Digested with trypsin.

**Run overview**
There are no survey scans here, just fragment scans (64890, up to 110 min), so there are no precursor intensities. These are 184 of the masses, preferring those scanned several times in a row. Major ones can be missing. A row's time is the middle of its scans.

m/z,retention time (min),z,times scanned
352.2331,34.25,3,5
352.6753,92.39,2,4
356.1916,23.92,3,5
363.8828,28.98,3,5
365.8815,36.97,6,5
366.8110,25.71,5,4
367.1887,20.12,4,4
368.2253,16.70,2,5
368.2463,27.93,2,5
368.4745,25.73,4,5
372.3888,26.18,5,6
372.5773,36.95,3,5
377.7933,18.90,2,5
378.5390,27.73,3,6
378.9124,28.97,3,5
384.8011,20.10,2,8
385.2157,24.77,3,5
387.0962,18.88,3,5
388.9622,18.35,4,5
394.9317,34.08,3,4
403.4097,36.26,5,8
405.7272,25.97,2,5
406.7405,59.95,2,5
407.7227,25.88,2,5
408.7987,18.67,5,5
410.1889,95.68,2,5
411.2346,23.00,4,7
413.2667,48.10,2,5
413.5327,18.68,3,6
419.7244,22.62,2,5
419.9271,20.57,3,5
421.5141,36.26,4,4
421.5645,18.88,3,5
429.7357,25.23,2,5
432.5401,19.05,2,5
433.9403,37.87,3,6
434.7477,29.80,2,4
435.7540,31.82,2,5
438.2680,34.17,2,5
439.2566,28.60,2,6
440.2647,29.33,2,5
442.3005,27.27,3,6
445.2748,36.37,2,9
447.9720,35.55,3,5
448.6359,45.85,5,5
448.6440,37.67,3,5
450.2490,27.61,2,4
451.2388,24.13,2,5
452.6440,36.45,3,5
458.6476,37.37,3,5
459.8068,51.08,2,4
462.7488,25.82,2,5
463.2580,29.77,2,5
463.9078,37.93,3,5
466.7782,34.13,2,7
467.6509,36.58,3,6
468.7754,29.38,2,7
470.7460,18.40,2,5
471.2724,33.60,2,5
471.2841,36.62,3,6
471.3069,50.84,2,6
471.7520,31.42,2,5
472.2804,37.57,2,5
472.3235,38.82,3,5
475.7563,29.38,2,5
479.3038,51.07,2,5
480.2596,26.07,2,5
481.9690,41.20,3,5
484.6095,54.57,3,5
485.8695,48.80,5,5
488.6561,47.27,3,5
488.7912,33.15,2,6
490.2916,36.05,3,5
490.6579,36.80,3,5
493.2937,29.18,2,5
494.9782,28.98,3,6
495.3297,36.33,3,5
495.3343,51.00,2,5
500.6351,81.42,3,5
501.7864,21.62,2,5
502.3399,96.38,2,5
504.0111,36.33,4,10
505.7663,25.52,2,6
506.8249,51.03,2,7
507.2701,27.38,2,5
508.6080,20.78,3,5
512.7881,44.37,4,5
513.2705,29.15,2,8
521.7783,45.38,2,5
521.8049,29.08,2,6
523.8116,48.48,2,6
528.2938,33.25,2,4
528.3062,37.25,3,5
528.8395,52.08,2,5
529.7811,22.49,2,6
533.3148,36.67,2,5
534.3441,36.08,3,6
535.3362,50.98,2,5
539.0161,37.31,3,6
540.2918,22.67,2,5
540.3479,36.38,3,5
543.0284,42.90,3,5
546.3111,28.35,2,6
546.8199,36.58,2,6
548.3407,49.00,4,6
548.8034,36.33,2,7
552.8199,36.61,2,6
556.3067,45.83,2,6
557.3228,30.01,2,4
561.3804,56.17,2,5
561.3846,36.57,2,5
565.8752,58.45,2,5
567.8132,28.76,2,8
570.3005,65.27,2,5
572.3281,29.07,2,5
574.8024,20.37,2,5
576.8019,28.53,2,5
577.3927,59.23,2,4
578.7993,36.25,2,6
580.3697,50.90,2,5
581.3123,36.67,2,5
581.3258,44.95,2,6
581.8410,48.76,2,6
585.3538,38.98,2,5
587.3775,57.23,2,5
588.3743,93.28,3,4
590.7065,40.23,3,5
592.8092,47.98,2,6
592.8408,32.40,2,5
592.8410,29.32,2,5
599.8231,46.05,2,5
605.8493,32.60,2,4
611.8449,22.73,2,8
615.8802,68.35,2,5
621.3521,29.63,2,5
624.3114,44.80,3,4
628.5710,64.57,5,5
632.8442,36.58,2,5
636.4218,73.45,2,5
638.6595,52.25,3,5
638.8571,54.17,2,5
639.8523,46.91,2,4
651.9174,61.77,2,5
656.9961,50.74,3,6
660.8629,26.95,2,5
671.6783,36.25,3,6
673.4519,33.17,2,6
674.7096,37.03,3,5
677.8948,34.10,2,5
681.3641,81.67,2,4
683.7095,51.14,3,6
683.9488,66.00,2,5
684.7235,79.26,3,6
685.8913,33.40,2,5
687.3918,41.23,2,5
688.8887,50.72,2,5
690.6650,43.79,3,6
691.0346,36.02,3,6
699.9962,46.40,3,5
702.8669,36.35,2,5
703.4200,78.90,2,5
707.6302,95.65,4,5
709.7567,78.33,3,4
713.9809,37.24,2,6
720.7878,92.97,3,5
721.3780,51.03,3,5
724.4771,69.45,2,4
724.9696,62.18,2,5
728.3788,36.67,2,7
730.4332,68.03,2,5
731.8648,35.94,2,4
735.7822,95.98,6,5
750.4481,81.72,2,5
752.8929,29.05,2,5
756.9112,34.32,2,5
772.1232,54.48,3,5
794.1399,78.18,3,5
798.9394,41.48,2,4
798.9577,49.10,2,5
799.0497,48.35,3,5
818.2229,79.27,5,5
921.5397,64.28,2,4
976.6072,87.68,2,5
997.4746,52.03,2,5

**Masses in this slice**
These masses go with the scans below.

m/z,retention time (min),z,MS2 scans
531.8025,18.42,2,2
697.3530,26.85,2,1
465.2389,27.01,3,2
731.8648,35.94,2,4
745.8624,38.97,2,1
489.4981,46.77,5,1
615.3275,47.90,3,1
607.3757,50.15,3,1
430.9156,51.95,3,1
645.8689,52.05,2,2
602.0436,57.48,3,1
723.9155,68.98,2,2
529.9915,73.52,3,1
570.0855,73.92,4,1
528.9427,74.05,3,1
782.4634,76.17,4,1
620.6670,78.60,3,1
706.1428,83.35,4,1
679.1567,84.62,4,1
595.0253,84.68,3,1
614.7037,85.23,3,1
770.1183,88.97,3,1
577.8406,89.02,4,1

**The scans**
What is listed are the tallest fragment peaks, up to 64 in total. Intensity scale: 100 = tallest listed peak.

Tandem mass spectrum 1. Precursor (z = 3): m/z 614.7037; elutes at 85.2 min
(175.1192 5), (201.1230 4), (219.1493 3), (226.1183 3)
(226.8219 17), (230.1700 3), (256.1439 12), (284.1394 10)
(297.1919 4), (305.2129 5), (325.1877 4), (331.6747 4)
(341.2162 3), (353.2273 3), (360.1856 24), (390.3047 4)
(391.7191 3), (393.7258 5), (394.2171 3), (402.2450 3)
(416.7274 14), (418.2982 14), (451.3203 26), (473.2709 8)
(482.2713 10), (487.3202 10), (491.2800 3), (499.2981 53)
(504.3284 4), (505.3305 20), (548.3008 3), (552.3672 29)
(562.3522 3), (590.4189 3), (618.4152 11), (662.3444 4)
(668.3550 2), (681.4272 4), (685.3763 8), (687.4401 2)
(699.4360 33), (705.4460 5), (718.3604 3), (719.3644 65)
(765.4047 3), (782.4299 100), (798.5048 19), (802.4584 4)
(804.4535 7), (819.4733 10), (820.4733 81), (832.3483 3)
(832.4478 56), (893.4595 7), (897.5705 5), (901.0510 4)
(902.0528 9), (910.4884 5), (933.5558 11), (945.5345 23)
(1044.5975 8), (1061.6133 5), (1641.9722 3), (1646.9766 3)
Call: [+304.2071]-ADGNGLLVVFTK[+304.2071] [confident, 99%]
Peaks accounted for:
y1: 451.3203
y2: 552.3672
y3: 699.4360
y4: 798.5048
y5: 897.5705
b2: 491.2800
b3: 548.3008
b4: 662.3444
b5: 719.3644
b6: 832.4478
b7: 945.5345
b8: 1044.5975
y3-H2O: 681.4272
y3-H2O^2+: 341.2162
b2-H2O: 473.2709
a6: 804.4535
cleaved tag: 305.2129
Probably mixed in: [+304.2071]-LSLSDLQPWPAGVR, charge 3, m/z 615.02; its peaks: y1 175.1192, y4 402.2450, y5 499.2981, b2 505.3305, b3 618.4152, y6 685.3763, b4 705.4460, y7 782.4299, b5 820.4733, y8 910.4884, b6 933.5558, b7 1061.6133

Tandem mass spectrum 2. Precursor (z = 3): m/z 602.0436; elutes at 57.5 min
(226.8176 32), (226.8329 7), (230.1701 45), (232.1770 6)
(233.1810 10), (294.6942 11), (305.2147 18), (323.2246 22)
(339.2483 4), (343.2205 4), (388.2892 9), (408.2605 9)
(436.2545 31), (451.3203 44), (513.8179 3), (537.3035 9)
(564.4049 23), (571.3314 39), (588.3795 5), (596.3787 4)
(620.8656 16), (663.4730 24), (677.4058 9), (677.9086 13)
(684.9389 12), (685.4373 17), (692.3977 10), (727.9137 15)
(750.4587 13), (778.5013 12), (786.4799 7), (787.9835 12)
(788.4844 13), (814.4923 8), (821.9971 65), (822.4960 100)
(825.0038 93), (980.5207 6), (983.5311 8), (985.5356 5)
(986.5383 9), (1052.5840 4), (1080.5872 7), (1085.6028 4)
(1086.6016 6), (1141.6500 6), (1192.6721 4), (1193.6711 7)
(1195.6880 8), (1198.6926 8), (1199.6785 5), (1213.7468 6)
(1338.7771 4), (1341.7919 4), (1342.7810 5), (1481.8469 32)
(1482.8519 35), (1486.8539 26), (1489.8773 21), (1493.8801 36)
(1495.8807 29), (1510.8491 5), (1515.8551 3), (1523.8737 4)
Call: [+304.2071]-MTGK[+304.2071]DVLK[+304.2071] [confident, 99%]
Peaks accounted for:
y1: 451.3203
y2: 564.4049
y3: 663.4730
y4: 778.5013
y7^2+: 684.9389
b1: 436.2545
b2: 537.3035
b4^2+: 513.8179
b5: 1141.6500
b5^2+: 571.3314
b6^2+: 620.8656
b7^2+: 677.4058
a1: 408.2605
cleaved tag: 305.2147
b7^2+ isotope: 677.9086
y7^2+ isotope: 685.4373

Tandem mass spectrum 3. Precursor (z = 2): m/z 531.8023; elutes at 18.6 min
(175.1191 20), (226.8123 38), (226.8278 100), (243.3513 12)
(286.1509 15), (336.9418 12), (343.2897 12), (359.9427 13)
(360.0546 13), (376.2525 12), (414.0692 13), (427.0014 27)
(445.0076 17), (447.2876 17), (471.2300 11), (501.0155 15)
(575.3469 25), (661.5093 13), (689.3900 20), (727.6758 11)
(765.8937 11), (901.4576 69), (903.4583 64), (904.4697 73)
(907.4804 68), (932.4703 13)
Call: [+304.2071]-AAQNAQR [confident, 98%]
Peaks accounted for:
y1: 175.1191
b1: 376.2525
b2: 447.2876
b3: 575.3469
b4: 689.3900
y2-NH3: 286.1509
y4-NH3: 471.2300

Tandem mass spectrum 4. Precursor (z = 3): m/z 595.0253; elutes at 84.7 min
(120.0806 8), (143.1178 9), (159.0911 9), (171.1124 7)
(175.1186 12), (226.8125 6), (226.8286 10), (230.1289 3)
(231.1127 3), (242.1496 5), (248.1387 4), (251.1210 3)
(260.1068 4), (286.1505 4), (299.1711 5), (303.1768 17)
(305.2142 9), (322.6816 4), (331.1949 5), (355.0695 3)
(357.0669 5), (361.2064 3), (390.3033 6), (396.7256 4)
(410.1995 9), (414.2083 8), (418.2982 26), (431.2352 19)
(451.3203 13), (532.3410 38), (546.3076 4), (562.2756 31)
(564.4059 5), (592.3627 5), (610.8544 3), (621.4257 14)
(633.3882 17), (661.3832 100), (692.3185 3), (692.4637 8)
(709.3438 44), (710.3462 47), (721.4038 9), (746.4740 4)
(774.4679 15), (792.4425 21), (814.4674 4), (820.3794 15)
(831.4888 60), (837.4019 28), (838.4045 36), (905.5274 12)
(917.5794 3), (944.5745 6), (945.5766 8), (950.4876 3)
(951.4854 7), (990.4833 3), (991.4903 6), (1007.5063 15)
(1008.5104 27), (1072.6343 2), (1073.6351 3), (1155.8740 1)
Call: [+304.2071]-STVEAIWAGIK[+304.2071] [probable, 90%]
Peaks accounted for:
y1: 451.3203
y2: 564.4059
y3: 621.4257
y4: 692.4637
b3: 592.3627
b4: 721.4038
b5: 792.4425
b6: 905.5274
imm(W): 159.0911
cleaved tag: 305.2142
Probably mixed in: [+304.2071]-LNELGLQFMQGAR, charge 3, m/z 594.33; its peaks: y1 175.1186, y3 303.1768, y4 431.2352, b2 532.3410, y5 562.2756, b3 661.3832, y6 709.3438, b4 774.4679, b5 831.4888, y7 837.4019, b6 944.5745, y8 950.4876, y9 1007.5063, b7 1072.6343

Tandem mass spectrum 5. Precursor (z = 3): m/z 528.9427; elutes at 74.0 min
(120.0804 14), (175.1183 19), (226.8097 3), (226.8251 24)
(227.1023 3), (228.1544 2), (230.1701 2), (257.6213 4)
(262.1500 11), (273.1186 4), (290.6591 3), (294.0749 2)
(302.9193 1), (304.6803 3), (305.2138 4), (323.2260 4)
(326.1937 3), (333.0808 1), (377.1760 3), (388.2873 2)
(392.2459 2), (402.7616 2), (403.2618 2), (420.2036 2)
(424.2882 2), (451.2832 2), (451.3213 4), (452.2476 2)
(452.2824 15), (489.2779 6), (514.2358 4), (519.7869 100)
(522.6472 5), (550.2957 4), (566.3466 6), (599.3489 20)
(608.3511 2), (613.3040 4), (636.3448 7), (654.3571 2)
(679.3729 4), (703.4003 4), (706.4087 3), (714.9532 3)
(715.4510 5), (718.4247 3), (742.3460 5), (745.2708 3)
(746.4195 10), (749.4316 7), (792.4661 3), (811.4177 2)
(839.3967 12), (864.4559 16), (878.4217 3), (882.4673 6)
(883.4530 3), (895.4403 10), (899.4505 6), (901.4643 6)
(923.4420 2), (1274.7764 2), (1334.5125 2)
Call: [+304.2071]-FFFPEVHDSR [confident, 99%]
Peaks accounted for:
y1: 175.1183
y2: 262.1500
y3: 377.1760
y4: 514.2358
y4^2+: 257.6213
y5: 613.3040
y6: 742.3460
y7: 839.3967
y7^2+: 420.2036
b1: 452.2824
b2: 599.3489
b3: 746.4195
a1: 424.2882
a3: 718.4247
imm(F): 120.0804
cleaved tag: 305.2138

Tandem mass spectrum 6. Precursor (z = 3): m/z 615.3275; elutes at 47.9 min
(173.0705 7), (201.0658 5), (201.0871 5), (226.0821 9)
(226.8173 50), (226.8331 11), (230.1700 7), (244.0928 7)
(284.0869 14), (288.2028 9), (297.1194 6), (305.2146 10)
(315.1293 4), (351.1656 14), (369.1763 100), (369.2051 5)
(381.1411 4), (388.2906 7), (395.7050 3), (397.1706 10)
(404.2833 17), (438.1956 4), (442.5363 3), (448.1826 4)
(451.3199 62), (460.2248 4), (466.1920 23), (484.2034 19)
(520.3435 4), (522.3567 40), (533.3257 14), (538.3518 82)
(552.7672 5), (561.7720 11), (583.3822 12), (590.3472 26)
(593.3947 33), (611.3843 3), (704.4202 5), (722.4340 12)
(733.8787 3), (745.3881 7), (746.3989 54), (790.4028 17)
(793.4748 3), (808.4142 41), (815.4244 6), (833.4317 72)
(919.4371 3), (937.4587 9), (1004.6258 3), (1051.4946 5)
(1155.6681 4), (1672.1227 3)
Call: [+304.2071]-VEGW[+31.9898]ENAEAAK[+304.2071] [probable, 90%]
Peaks accounted for:
y1: 451.3199
y2: 522.3567
y3: 593.3947
y4: 722.4340
y5: 793.4748
b1: 404.2833
b2: 533.3257
b3: 590.3472
b4: 808.4142
b5: 937.4587
b6: 1051.4946
y4-H2O: 704.4202
b4-H2O: 790.4028
int(ENA-H2O): 297.1194
int(ENA): 315.1293
cleaved tag: 305.2146

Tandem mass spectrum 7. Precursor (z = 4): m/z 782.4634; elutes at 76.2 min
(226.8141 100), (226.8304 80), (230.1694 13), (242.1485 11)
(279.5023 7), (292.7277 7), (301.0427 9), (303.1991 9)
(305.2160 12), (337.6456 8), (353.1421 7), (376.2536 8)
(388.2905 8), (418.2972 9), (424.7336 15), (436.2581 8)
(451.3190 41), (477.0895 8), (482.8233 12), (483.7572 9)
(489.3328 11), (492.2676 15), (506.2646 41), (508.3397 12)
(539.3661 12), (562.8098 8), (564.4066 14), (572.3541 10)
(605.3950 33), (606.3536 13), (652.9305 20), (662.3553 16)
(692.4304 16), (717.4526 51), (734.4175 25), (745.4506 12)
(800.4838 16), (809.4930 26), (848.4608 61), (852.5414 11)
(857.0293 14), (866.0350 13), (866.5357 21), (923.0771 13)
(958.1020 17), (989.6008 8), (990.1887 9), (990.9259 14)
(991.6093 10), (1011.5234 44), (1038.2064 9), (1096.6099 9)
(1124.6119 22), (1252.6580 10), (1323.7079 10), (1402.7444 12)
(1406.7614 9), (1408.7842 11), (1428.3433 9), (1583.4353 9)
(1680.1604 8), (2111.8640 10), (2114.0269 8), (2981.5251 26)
Call: [+304.2071]-GK[+304.2071]GIILNEPSLIAYQQTSPGK[+304.2071] [confident, 99%]
Peaks accounted for:
y1: 451.3190
y2: 508.3397
y3: 605.3950
y3^2+: 303.1991
y4: 692.4304
b4^2+: 482.8233
b5^2+: 539.3661
b7^2+: 652.9305
b8^2+: 717.4526
b10^2+: 809.4930
b11^2+: 866.0350
b13^2+: 958.1020
b10-H2O^2+: 800.4838
b11-H2O^2+: 857.0293
cleaved tag: 305.2160
b11^2+ isotope: 866.5357

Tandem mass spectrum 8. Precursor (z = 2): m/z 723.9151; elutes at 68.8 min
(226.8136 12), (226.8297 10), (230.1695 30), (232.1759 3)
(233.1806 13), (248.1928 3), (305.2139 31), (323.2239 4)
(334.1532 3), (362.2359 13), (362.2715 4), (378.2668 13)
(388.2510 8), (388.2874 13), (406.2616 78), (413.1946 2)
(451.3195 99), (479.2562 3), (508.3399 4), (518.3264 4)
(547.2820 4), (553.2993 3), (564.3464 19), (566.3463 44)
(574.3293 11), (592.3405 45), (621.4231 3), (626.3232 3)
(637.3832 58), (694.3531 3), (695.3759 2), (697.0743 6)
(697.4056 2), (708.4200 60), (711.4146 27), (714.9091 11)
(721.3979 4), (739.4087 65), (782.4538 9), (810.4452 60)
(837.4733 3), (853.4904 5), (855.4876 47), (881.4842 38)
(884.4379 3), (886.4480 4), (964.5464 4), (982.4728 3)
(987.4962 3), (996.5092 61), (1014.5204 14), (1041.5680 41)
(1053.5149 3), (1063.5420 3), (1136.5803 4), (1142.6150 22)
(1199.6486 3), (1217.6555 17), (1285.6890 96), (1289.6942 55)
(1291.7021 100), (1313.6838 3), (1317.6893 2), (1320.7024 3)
Call: [+304.2071]-TWFAADK[+304.2071] [confident, 99%]
Peaks accounted for:
y1: 451.3195
y2: 566.3463
y3: 637.3832
y4: 708.4200
y5: 855.4876
y6: 1041.5680
b1: 406.2616
b2: 592.3405
b3: 739.4087
b4: 810.4452
b5: 881.4842
b6: 996.5092
y5-H2O: 837.4733
b2-H2O: 574.3293
b3-H2O: 721.3979
a1: 378.2668
a2: 564.3464
a3: 711.4146
a4: 782.4538
a5: 853.4904
parent-H2O^2+: 714.9091
int(WF): 334.1532
cleaved tag: 305.2139

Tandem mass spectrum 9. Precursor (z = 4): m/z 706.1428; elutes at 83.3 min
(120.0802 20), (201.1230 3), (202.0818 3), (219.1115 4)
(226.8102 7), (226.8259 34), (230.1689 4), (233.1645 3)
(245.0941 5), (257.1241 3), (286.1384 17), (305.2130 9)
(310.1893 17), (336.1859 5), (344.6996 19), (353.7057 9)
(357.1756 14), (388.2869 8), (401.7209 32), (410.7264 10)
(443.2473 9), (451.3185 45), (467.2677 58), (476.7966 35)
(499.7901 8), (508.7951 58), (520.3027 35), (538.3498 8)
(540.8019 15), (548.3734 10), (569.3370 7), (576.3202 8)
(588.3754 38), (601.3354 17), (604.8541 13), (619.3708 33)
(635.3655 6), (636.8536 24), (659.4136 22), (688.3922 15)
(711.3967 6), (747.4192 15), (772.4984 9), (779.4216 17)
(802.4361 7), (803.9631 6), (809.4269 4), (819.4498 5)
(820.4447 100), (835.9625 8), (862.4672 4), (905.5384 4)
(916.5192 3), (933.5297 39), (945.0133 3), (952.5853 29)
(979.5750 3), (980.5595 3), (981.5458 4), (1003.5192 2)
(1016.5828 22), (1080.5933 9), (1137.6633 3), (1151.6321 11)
Call: [+304.2071]-TNVSNIFAIGDIAGQPM[+15.9949]LAHK[+304.2071] [confident, 99%]
Peaks accounted for:
y1: 451.3185
y2: 588.3754
y3: 659.4136
y4: 772.4984
y6: 1016.5828
y6^2+: 508.7951
y8^2+: 601.3354
y9^2+: 636.8536
y12^2+: 779.4216
y13^2+: 835.9625
y15^2+: 945.0133
y19^4+: 576.3202
b2: 520.3027
b3: 619.3708
b5: 820.4447
b6: 933.5297
b7: 1080.5933
b8: 1151.6321
y6-CH4SO: 952.5853
y6-CH4SO^2+: 476.7966
y8-CH4SO: 1137.6633
y8-CH4SO^2+: 569.3370
y9-CH4SO^2+: 604.8541
y12-CH4SO^2+: 747.4192
y13-CH4SO^2+: 803.9631
y14-H2O^2+: 862.4672
b4-H2O: 688.3922
b5-H2O: 802.4361
a6: 905.5384
int(SN): 202.0818
int(FA): 219.1115
int(PM[+15.9949]): 245.0941
int(AGQ): 257.1241
int(IGD): 286.1384
int(AIGD): 357.1756
imm(F): 120.0802
cleaved tag: 305.2130

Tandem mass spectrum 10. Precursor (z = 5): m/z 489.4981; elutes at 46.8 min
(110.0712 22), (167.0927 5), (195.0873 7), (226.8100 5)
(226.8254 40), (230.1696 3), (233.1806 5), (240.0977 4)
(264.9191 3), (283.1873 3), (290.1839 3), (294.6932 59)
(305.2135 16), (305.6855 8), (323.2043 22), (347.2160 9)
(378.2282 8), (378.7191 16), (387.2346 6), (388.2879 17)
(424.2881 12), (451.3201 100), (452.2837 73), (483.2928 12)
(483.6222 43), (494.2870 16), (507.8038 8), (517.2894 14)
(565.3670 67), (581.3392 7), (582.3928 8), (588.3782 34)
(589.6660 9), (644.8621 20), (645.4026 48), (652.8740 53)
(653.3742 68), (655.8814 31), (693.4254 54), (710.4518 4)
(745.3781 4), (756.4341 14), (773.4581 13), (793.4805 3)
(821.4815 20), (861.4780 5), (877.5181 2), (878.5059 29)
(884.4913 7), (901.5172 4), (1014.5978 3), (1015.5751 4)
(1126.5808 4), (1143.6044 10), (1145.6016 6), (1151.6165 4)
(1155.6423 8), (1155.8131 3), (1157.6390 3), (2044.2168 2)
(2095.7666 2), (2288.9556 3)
Call: none found
Some peaks fit a peptide that may have been co-isolated: [+304.2071]-FIQQGHK[+304.2071], charge 3, m/z 489.30; its peaks: y1 451.3201, b2 565.3670, y2 588.3782, y3 645.4026, b3 693.4254, y4 773.4581, b4 821.4815, b5 878.5059, y5 901.5172, y6 1014.5978

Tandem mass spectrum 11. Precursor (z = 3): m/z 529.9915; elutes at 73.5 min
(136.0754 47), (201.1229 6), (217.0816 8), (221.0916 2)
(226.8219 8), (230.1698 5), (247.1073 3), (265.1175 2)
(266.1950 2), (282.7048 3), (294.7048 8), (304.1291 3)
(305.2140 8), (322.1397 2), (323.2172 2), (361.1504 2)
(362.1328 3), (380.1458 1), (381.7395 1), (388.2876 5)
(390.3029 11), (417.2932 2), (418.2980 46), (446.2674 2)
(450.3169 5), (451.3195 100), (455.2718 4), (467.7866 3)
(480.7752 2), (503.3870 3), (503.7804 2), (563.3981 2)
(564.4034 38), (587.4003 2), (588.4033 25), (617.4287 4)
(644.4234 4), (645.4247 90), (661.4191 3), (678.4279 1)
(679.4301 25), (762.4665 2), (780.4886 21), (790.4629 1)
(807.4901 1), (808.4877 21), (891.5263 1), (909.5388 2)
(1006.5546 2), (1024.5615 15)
Call: [+304.2071]-LIGGYTDLK[+304.2071] [confident, 99%]
Peaks accounted for:
y1: 451.3195
y2: 564.4034
y2^2+: 282.7048
y3: 679.4301
b1: 418.2980
b3: 588.4033
b4: 645.4247
b5: 808.4877
b6: 909.5388
b7: 1024.5615
y3-H2O: 661.4191
y4-H2O: 762.4665
y4-H2O^2+: 381.7395
b6-H2O: 891.5263
b7-H2O: 1006.5546
a1: 390.3029
a2: 503.3870
a4: 617.4287
a5: 780.4886
int(TD): 217.0816
int(GY): 221.0916
int(YT-H2O): 247.1073
int(YT): 265.1175
int(GYT-H2O): 304.1291
int(GYT): 322.1397
int(YTD-H2O): 362.1328
int(YTD): 380.1458
imm(Y): 136.0754
cleaved tag: 305.2140

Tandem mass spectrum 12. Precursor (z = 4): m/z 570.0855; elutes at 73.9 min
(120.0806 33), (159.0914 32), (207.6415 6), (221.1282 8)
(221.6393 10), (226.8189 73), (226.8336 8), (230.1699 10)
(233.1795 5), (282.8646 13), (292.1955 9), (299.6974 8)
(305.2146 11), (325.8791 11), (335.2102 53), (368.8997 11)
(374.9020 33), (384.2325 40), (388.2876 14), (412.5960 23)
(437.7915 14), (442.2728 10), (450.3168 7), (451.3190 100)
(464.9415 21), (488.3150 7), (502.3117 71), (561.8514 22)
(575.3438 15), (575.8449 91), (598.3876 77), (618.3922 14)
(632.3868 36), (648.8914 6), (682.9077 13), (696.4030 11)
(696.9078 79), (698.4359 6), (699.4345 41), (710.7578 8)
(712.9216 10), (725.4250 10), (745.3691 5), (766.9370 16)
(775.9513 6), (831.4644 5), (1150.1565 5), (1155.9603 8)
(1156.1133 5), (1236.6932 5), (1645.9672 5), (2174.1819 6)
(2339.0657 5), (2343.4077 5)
Call: [+304.2071]-HK[+304.2071]EFIEWTFK[+304.2071] [confident, 99%]
Peaks accounted for:
y1: 451.3190
y2: 598.3876
y2^2+: 299.6974
y3: 699.4345
b1: 442.2728
b1^2+: 221.6393
b2^2+: 437.7915
b2^3+: 292.1955
b3^2+: 502.3117
b3^3+: 335.2102
b4^2+: 575.8449
b4^3+: 384.2325
b5^2+: 632.3868
b6^2+: 696.9078
b6^3+: 464.9415
b8-H2O^2+: 831.4644
imm(F): 120.0806
imm(W): 159.0914
cleaved tag: 305.2146

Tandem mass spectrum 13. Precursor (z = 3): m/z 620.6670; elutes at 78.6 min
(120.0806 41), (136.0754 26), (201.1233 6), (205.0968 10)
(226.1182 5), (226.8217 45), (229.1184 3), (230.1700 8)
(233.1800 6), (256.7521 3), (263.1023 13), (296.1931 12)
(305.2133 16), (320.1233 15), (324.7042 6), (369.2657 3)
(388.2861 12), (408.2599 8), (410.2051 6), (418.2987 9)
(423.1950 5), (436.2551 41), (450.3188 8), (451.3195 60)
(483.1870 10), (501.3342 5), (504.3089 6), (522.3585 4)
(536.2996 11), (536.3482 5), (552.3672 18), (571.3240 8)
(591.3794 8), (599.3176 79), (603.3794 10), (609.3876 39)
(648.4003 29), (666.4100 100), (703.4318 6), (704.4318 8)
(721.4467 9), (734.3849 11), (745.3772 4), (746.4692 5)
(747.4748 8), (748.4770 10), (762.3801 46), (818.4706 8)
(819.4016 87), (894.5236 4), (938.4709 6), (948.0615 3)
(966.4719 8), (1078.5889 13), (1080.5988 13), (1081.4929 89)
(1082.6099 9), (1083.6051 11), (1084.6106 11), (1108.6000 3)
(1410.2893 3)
Call: [+304.2071]-MYYGFDIGGTK[+304.2071] [confident, 99%]
Peaks accounted for:
y1: 451.3195
y2: 552.3672
y3: 609.3876
y4: 666.4100
y6: 894.5236
b1: 436.2551
b2: 599.3176
b3: 762.3801
b4: 819.4016
b5: 966.4719
b6: 1081.4929
y3-H2O: 591.3794
y3-H2O^2+: 296.1931
y4-H2O: 648.4003
y4-H2O^2+: 324.7042
y8-H2O: 1080.5988
a1: 408.2599
a2: 571.3240
a3: 734.3849
a5: 938.4709
int(DI-CO): 201.1233
int(GF): 205.0968
int(DI): 229.1184
int(FD): 263.1023
int(GFD): 320.1233
int(YGFD): 483.1870
imm(F): 120.0806
imm(Y): 136.0754
cleaved tag: 305.2133

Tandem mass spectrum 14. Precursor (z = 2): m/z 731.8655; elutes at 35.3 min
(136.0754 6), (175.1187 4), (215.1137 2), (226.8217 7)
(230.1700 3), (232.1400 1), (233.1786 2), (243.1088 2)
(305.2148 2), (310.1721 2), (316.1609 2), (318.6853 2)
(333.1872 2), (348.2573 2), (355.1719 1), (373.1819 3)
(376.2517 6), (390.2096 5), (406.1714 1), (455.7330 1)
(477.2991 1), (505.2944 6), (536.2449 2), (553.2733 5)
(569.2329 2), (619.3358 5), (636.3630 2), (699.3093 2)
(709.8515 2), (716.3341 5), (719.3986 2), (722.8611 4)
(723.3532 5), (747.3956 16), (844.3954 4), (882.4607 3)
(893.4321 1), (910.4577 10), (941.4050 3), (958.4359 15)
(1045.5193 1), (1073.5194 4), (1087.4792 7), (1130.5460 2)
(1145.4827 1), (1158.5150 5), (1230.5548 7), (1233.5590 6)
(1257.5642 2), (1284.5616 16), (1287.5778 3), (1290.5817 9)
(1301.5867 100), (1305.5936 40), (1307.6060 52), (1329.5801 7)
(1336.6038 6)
Call: [+304.2071]-AENQYYGTGR [confident, 99%]
Peaks accounted for:
y1: 175.1187
y2: 232.1400
y3: 333.1872
y4: 390.2096
y5: 553.2733
y6: 716.3341
y7: 844.3954
y8: 958.4359
y9: 1087.4792
b1: 376.2517
b2: 505.2944
b3: 619.3358
b4: 747.3956
b5: 910.4577
b6: 1073.5194
b7: 1130.5460
y2-NH3: 215.1137
y3-NH3: 316.1609
y4-NH3: 373.1819
y5-NH3: 536.2449
y6-NH3: 699.3093
y8-NH3: 941.4050
b5-NH3: 893.4321
a1: 348.2573
a2: 477.2991
a4: 719.3986
a5: 882.4607
a6: 1045.5193
parent-H2O^2+: 722.8611
parent-NH3^2+: 723.3532
int(NQY): 406.1714
int(NQYY): 569.2329
imm(Y): 136.0754
cleaved tag: 305.2148

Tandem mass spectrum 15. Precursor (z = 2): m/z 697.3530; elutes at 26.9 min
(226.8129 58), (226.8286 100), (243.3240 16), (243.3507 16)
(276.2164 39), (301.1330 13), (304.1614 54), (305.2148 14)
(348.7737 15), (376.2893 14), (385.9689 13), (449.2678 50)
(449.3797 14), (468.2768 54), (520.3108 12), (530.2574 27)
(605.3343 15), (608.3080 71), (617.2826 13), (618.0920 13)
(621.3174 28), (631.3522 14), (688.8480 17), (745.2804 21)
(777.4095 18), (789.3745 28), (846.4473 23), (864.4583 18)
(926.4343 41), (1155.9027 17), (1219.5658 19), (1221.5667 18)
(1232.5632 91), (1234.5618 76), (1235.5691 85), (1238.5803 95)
Call: [+304.2071]-YHTASPEER [confident, 99%]
Peaks accounted for:
y2: 304.1614
y4: 530.2574
y5: 617.2826
y7: 789.3745
y8: 926.4343
b1: 468.2768
b2: 605.3343
b5: 864.4583
b5-H2O: 846.4473
parent-NH3^2+: 688.8480
cleaved tag: 305.2148

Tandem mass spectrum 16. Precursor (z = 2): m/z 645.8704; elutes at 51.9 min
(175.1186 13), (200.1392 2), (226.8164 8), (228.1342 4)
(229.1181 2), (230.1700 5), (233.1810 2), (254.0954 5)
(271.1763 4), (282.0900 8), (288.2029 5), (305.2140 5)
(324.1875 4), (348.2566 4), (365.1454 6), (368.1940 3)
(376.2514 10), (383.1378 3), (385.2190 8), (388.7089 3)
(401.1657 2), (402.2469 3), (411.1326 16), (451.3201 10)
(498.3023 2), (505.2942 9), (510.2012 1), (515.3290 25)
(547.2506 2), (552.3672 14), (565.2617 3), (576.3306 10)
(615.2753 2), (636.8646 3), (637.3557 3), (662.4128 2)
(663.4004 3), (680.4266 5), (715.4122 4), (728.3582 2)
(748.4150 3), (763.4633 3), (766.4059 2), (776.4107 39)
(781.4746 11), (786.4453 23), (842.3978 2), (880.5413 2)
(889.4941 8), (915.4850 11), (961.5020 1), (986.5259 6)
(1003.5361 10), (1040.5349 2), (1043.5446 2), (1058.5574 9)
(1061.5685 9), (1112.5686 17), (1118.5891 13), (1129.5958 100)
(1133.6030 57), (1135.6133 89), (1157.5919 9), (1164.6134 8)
Call: [+304.2071]-AEAAEINLR [confident, 99%]
Peaks accounted for:
y1: 175.1186
y2: 288.2029
y3: 402.2469
y4: 515.3290
y6: 715.4122
y7: 786.4453
y8: 915.4850
b1: 376.2514
b2: 505.2942
b3: 576.3306
b5: 776.4107
b6: 889.4941
b7: 1003.5361
y2-NH3: 271.1763
y3-NH3: 385.2190
y4-NH3: 498.3023
a1: 348.2566
a5: 748.4150
parent-H2O^2+: 636.8646
parent-NH3^2+: 637.3557
int(EAAE): 401.1657
cleaved tag: 305.2140

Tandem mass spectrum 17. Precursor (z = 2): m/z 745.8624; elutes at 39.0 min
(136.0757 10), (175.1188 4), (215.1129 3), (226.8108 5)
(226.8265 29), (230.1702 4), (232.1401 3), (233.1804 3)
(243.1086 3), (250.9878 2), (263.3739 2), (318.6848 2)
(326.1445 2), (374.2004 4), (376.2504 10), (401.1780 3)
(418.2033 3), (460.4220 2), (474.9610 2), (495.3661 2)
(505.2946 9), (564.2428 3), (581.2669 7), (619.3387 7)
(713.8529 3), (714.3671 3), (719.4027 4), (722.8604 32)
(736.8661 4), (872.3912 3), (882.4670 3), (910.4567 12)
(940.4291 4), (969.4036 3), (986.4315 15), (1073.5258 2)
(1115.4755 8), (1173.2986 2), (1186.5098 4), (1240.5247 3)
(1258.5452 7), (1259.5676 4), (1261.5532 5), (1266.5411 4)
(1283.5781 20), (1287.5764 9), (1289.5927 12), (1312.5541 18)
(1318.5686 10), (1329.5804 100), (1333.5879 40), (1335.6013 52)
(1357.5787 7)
Against scan 14, the neutral mass is about 27.99 Da heavier. The peaks in common include that scan's b1, b2, b3, b5, b6, y1 and y2. Shifted by that mass: scan 14's y4 to 418.2033, y5 to 581.2669, y7 to 872.3912, y8 to 986.4315, y9 to 1115.4755.
Call: [+304.2071]-AENQYYGT[+27.9949]GR [probable, 90%]
Peaks accounted for:
y1: 175.1188
y2: 232.1401
y4: 418.2033
y5: 581.2669
y7: 872.3912
y8: 986.4315
y9: 1115.4755
b1: 376.2504
b2: 505.2946
b3: 619.3387
b5: 910.4567
b6: 1073.5258
y2-NH3: 215.1129
y4-NH3: 401.1780
y5-NH3: 564.2428
y8-NH3: 969.4036
a5: 882.4670
imm(Y): 136.0757

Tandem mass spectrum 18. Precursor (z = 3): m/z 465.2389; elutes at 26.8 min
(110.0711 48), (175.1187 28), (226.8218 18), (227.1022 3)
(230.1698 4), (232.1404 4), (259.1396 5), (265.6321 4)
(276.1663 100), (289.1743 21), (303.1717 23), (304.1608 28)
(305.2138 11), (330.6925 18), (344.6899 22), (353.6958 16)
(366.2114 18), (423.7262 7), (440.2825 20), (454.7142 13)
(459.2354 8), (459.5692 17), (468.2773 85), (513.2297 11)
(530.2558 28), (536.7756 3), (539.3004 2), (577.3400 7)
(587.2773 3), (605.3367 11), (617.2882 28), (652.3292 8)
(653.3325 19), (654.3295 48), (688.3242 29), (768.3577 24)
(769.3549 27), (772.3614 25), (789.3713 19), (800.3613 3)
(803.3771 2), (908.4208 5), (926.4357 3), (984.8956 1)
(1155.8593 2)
The same neutral mass as scan 15, at another charge and at about the same time. Recurring here: that scan's b1, b2, y2, y4, y5, y7 and y8.
Call: [+304.2071]-YHTASPEER [confident, 99%]
Peaks accounted for:
y1: 175.1187
y2: 304.1608
y4: 530.2558
y4^2+: 265.6321
y5: 617.2882
y6: 688.3242
y7: 789.3713
y8: 926.4357
b1: 468.2773
b2: 605.3367
b2^2+: 303.1717
b3^2+: 353.6958
y4-NH3: 513.2297
y8-H2O: 908.4208
y8-H2O^2+: 454.7142
b3-H2O^2+: 344.6899
b5-H2O^2+: 423.7262
b7-H2O^2+: 536.7756
a1: 440.2825
a2: 577.3400
parent-H2O^3+: 459.2354
int(PE): 227.1022
imm(H): 110.0711
cleaved tag: 305.2138

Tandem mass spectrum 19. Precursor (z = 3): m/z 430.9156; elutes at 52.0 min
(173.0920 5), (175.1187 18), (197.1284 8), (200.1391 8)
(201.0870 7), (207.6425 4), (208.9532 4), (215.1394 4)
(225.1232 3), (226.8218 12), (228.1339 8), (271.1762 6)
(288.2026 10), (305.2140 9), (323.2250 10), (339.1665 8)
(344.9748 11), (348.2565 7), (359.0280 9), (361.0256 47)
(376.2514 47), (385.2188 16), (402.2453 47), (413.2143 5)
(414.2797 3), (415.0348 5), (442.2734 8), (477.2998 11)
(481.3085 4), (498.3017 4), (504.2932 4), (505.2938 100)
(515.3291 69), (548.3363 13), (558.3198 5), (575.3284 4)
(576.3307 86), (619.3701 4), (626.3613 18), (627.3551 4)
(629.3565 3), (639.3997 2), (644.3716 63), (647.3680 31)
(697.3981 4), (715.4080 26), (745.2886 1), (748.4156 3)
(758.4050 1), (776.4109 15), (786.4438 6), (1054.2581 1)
Same neutral mass as scan 16, at another charge and at about the same time. Recurring here: scan 16's b3, b5, y1, y2, y3, y4, y6 and y7.
Call: [+304.2071]-AEAAEINLR [confident, 99%]
Peaks accounted for:
y1: 175.1187
y2: 288.2026
y3: 402.2453
y4: 515.3291
y5: 644.3716
y6: 715.4080
y7: 786.4438
b1: 376.2514
b2: 505.2938
b3: 576.3307
b4: 647.3680
b5: 776.4109
y2-NH3: 271.1762
y3-NH3: 385.2188
y4-NH3: 498.3017
y5-H2O: 626.3613
y6-H2O: 697.3981
b3-H2O: 558.3198
b4-H2O: 629.3565
b5-H2O: 758.4050
a1: 348.2565
a2: 477.2998
a3: 548.3363
a4: 619.3701
a5: 748.4156
int(EA-CO): 173.0920
int(IN-CO): 200.1391
int(EA): 201.0870
int(IN): 228.1339
cleaved tag: 305.2140

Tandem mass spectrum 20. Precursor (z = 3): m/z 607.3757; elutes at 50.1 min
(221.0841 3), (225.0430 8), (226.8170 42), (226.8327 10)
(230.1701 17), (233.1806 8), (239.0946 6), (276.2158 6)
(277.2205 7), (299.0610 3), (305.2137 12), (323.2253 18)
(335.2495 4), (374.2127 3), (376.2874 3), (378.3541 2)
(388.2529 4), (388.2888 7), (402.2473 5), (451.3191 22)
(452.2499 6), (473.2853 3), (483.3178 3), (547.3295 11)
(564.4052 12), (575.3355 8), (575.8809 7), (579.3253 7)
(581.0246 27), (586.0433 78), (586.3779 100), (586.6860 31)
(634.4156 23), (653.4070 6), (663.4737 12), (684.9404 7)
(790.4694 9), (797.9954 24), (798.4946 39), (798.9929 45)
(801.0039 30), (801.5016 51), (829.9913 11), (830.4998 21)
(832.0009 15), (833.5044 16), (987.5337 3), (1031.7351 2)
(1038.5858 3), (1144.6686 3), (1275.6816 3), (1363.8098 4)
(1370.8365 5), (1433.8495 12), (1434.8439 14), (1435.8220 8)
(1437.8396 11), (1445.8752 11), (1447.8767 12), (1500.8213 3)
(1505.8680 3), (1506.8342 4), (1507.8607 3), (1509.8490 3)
Compared with scan 2, the neutral mass is about 16.00 Da heavier. Recurring here: scan 2's y1, y2, y3 and y7^2+. Moved by the same mass, divided by the ion's charge: scan 2's b1 to 452.2499, b5^2+ to 579.3253.
Call: [+304.2071]-M[+15.9949]TGK[+304.2071]DVLK[+304.2071] [probable, 90%]
Peaks accounted for:
y1: 451.3191
y2: 564.4052
y3: 663.4737
y6^2+: 634.4156
y7^2+: 684.9404
b1: 452.2499
b5^2+: 579.3253
parent-CH4SO^3+: 586.0433
cleaved tag: 305.2137
parent-CH4SO^3+ isotope: 586.3779

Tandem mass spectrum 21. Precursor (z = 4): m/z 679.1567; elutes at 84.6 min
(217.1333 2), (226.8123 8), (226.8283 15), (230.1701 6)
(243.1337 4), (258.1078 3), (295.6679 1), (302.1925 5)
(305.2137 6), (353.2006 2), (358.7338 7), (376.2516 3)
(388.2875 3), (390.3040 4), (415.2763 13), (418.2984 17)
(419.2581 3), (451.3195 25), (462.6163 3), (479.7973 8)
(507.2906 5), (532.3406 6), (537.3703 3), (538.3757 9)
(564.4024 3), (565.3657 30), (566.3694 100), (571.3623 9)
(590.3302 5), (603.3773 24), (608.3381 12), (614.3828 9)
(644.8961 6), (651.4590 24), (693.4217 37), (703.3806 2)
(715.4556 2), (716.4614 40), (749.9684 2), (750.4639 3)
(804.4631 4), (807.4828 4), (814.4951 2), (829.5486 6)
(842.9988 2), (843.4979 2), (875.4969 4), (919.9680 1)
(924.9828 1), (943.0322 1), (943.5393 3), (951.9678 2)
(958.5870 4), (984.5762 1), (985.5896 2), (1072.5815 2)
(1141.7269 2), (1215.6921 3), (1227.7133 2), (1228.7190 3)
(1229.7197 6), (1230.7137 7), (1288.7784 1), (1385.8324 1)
Call: [+304.2071]-NIALIEAADLPFGSNK[+304.2071]K[+304.2071] [confident, 99%]
Peaks accounted for:
y1: 451.3195
y5: 1141.7269
y5^2+: 571.3623
y6: 1288.7784
y6^2+: 644.8961
y7: 1385.8324
y7^2+: 693.4217
y7^3+: 462.6163
y8^2+: 749.9684
y9^2+: 807.4828
y10^2+: 842.9988
y12^2+: 943.0322
b1: 419.2581
b2: 532.3406
b3: 603.3773
b4: 716.4614
b5: 829.5486
b6: 958.5870
b9: 1215.6921
int(AAD): 258.1078
cleaved tag: 305.2137
y8^2+ isotope: 750.4639
y10^2+ isotope: 843.4979
y12^2+ isotope: 943.5393

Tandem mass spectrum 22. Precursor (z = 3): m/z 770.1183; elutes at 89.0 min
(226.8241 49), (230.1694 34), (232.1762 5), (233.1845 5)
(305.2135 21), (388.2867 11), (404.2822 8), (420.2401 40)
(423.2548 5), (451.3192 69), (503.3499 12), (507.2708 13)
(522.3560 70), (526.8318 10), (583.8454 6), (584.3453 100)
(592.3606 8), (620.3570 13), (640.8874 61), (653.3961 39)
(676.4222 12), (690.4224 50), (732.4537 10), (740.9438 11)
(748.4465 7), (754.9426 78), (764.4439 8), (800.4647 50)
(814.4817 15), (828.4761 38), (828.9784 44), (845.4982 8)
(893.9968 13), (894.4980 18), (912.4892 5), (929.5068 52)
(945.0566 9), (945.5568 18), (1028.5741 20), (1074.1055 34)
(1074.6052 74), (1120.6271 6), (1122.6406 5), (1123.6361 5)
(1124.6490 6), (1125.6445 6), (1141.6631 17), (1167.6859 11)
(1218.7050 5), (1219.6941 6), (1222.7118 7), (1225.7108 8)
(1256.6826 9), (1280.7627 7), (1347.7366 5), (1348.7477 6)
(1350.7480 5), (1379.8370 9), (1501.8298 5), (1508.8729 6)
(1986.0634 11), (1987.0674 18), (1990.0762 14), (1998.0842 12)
Call: [+304.2071]-DSLK[+304.2071]DLVEFMAK[+304.2071] [confident, 99%]
Peaks accounted for:
y1: 451.3192
y2: 522.3560
y3: 653.3961
y4: 800.4647
y5: 929.5068
y6: 1028.5741
y7: 1141.6631
y8: 1256.6826
y11^2+: 945.0566
b1: 420.2401
b2: 507.2708
b3: 620.3570
b4^2+: 526.8318
b5: 1167.6859
b5^2+: 584.3453
b6: 1280.7627
b6^2+: 640.8874
b7: 1379.8370
b7^2+: 690.4224
b8: 1508.8729
b8^2+: 754.9426
b9^2+: 828.4761
b10^2+: 893.9968
a3: 592.3606
parent-NH3^3+: 764.4439
int(SLK[+304.2071]D): 748.4465
cleaved tag: 305.2135
b9^2+ isotope: 828.9784
b10^2+ isotope: 894.4980
y11^2+ isotope: 945.5568

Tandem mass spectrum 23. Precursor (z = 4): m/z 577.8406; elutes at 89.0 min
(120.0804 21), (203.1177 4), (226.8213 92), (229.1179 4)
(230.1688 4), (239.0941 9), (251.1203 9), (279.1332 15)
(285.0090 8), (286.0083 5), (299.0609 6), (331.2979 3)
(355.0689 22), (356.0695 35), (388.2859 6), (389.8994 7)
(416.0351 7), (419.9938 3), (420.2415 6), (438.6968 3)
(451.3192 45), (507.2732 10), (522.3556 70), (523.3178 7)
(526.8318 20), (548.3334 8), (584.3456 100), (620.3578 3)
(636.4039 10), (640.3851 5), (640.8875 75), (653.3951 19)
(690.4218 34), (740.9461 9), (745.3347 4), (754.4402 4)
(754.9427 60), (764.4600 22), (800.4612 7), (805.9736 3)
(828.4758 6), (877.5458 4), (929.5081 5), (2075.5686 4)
Same neutral mass as scan 22, in a different charge state and at about the same time. Recurring here: that scan's b7^2+, b8^2+, b9^2+, y1, y2, y3, y4 and y5.
Call: [+304.2071]-DSLK[+304.2071]DLVEFMAK[+304.2071] [confident, 99%]
Peaks accounted for:
y1: 451.3192
y2: 522.3556
y3: 653.3951
y4: 800.4612
y5: 929.5081
b1: 420.2415
b2: 507.2732
b3: 620.3578
b4^2+: 526.8318
b5^2+: 584.3456
b6^2+: 640.8875
b7^2+: 690.4218
b8^2+: 754.9427
b9^2+: 828.4758
int(DL): 229.1179
int(K[+304.2071]D): 548.3334
imm(F): 120.0804

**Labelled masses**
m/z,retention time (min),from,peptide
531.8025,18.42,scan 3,[+304.2071]-AAQNAQR
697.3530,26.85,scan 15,[+304.2071]-YHTASPEER
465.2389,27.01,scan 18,[+304.2071]-YHTASPEER
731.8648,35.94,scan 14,[+304.2071]-AENQYYGTGR
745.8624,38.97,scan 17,[+304.2071]-AENQYYGT[+27.9949]GR
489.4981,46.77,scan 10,unlabelled
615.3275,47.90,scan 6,[+304.2071]-VEGW[+31.9898]ENAEAAK[+304.2071]
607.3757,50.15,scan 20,[+304.2071]-M[+15.9949]TGK[+304.2071]DVLK[+304.2071]
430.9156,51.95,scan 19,[+304.2071]-AEAAEINLR
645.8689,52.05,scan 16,[+304.2071]-AEAAEINLR
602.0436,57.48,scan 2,[+304.2071]-MTGK[+304.2071]DVLK[+304.2071]
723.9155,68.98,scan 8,[+304.2071]-TWFAADK[+304.2071]
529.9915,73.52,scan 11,[+304.2071]-LIGGYTDLK[+304.2071]
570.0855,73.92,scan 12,[+304.2071]-HK[+304.2071]EFIEWTFK[+304.2071]
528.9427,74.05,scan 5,[+304.2071]-FFFPEVHDSR
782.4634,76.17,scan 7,[+304.2071]-GK[+304.2071]GIILNEPSLIAYQQTSPGK[+304.2071]
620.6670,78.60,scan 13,[+304.2071]-MYYGFDIGGTK[+304.2071]
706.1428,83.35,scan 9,[+304.2071]-TNVSNIFAIGDIAGQPM[+15.9949]LAHK[+304.2071]
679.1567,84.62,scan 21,[+304.2071]-NIALIEAADLPFGSNK[+304.2071]K[+304.2071]
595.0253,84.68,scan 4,[+304.2071]-STVEAIWAGIK[+304.2071]
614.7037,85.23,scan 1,[+304.2071]-ADGNGLLVVFTK[+304.2071]
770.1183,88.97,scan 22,[+304.2071]-DSLK[+304.2071]DLVEFMAK[+304.2071]
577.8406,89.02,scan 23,[+304.2071]-DSLK[+304.2071]DLVEFMAK[+304.2071]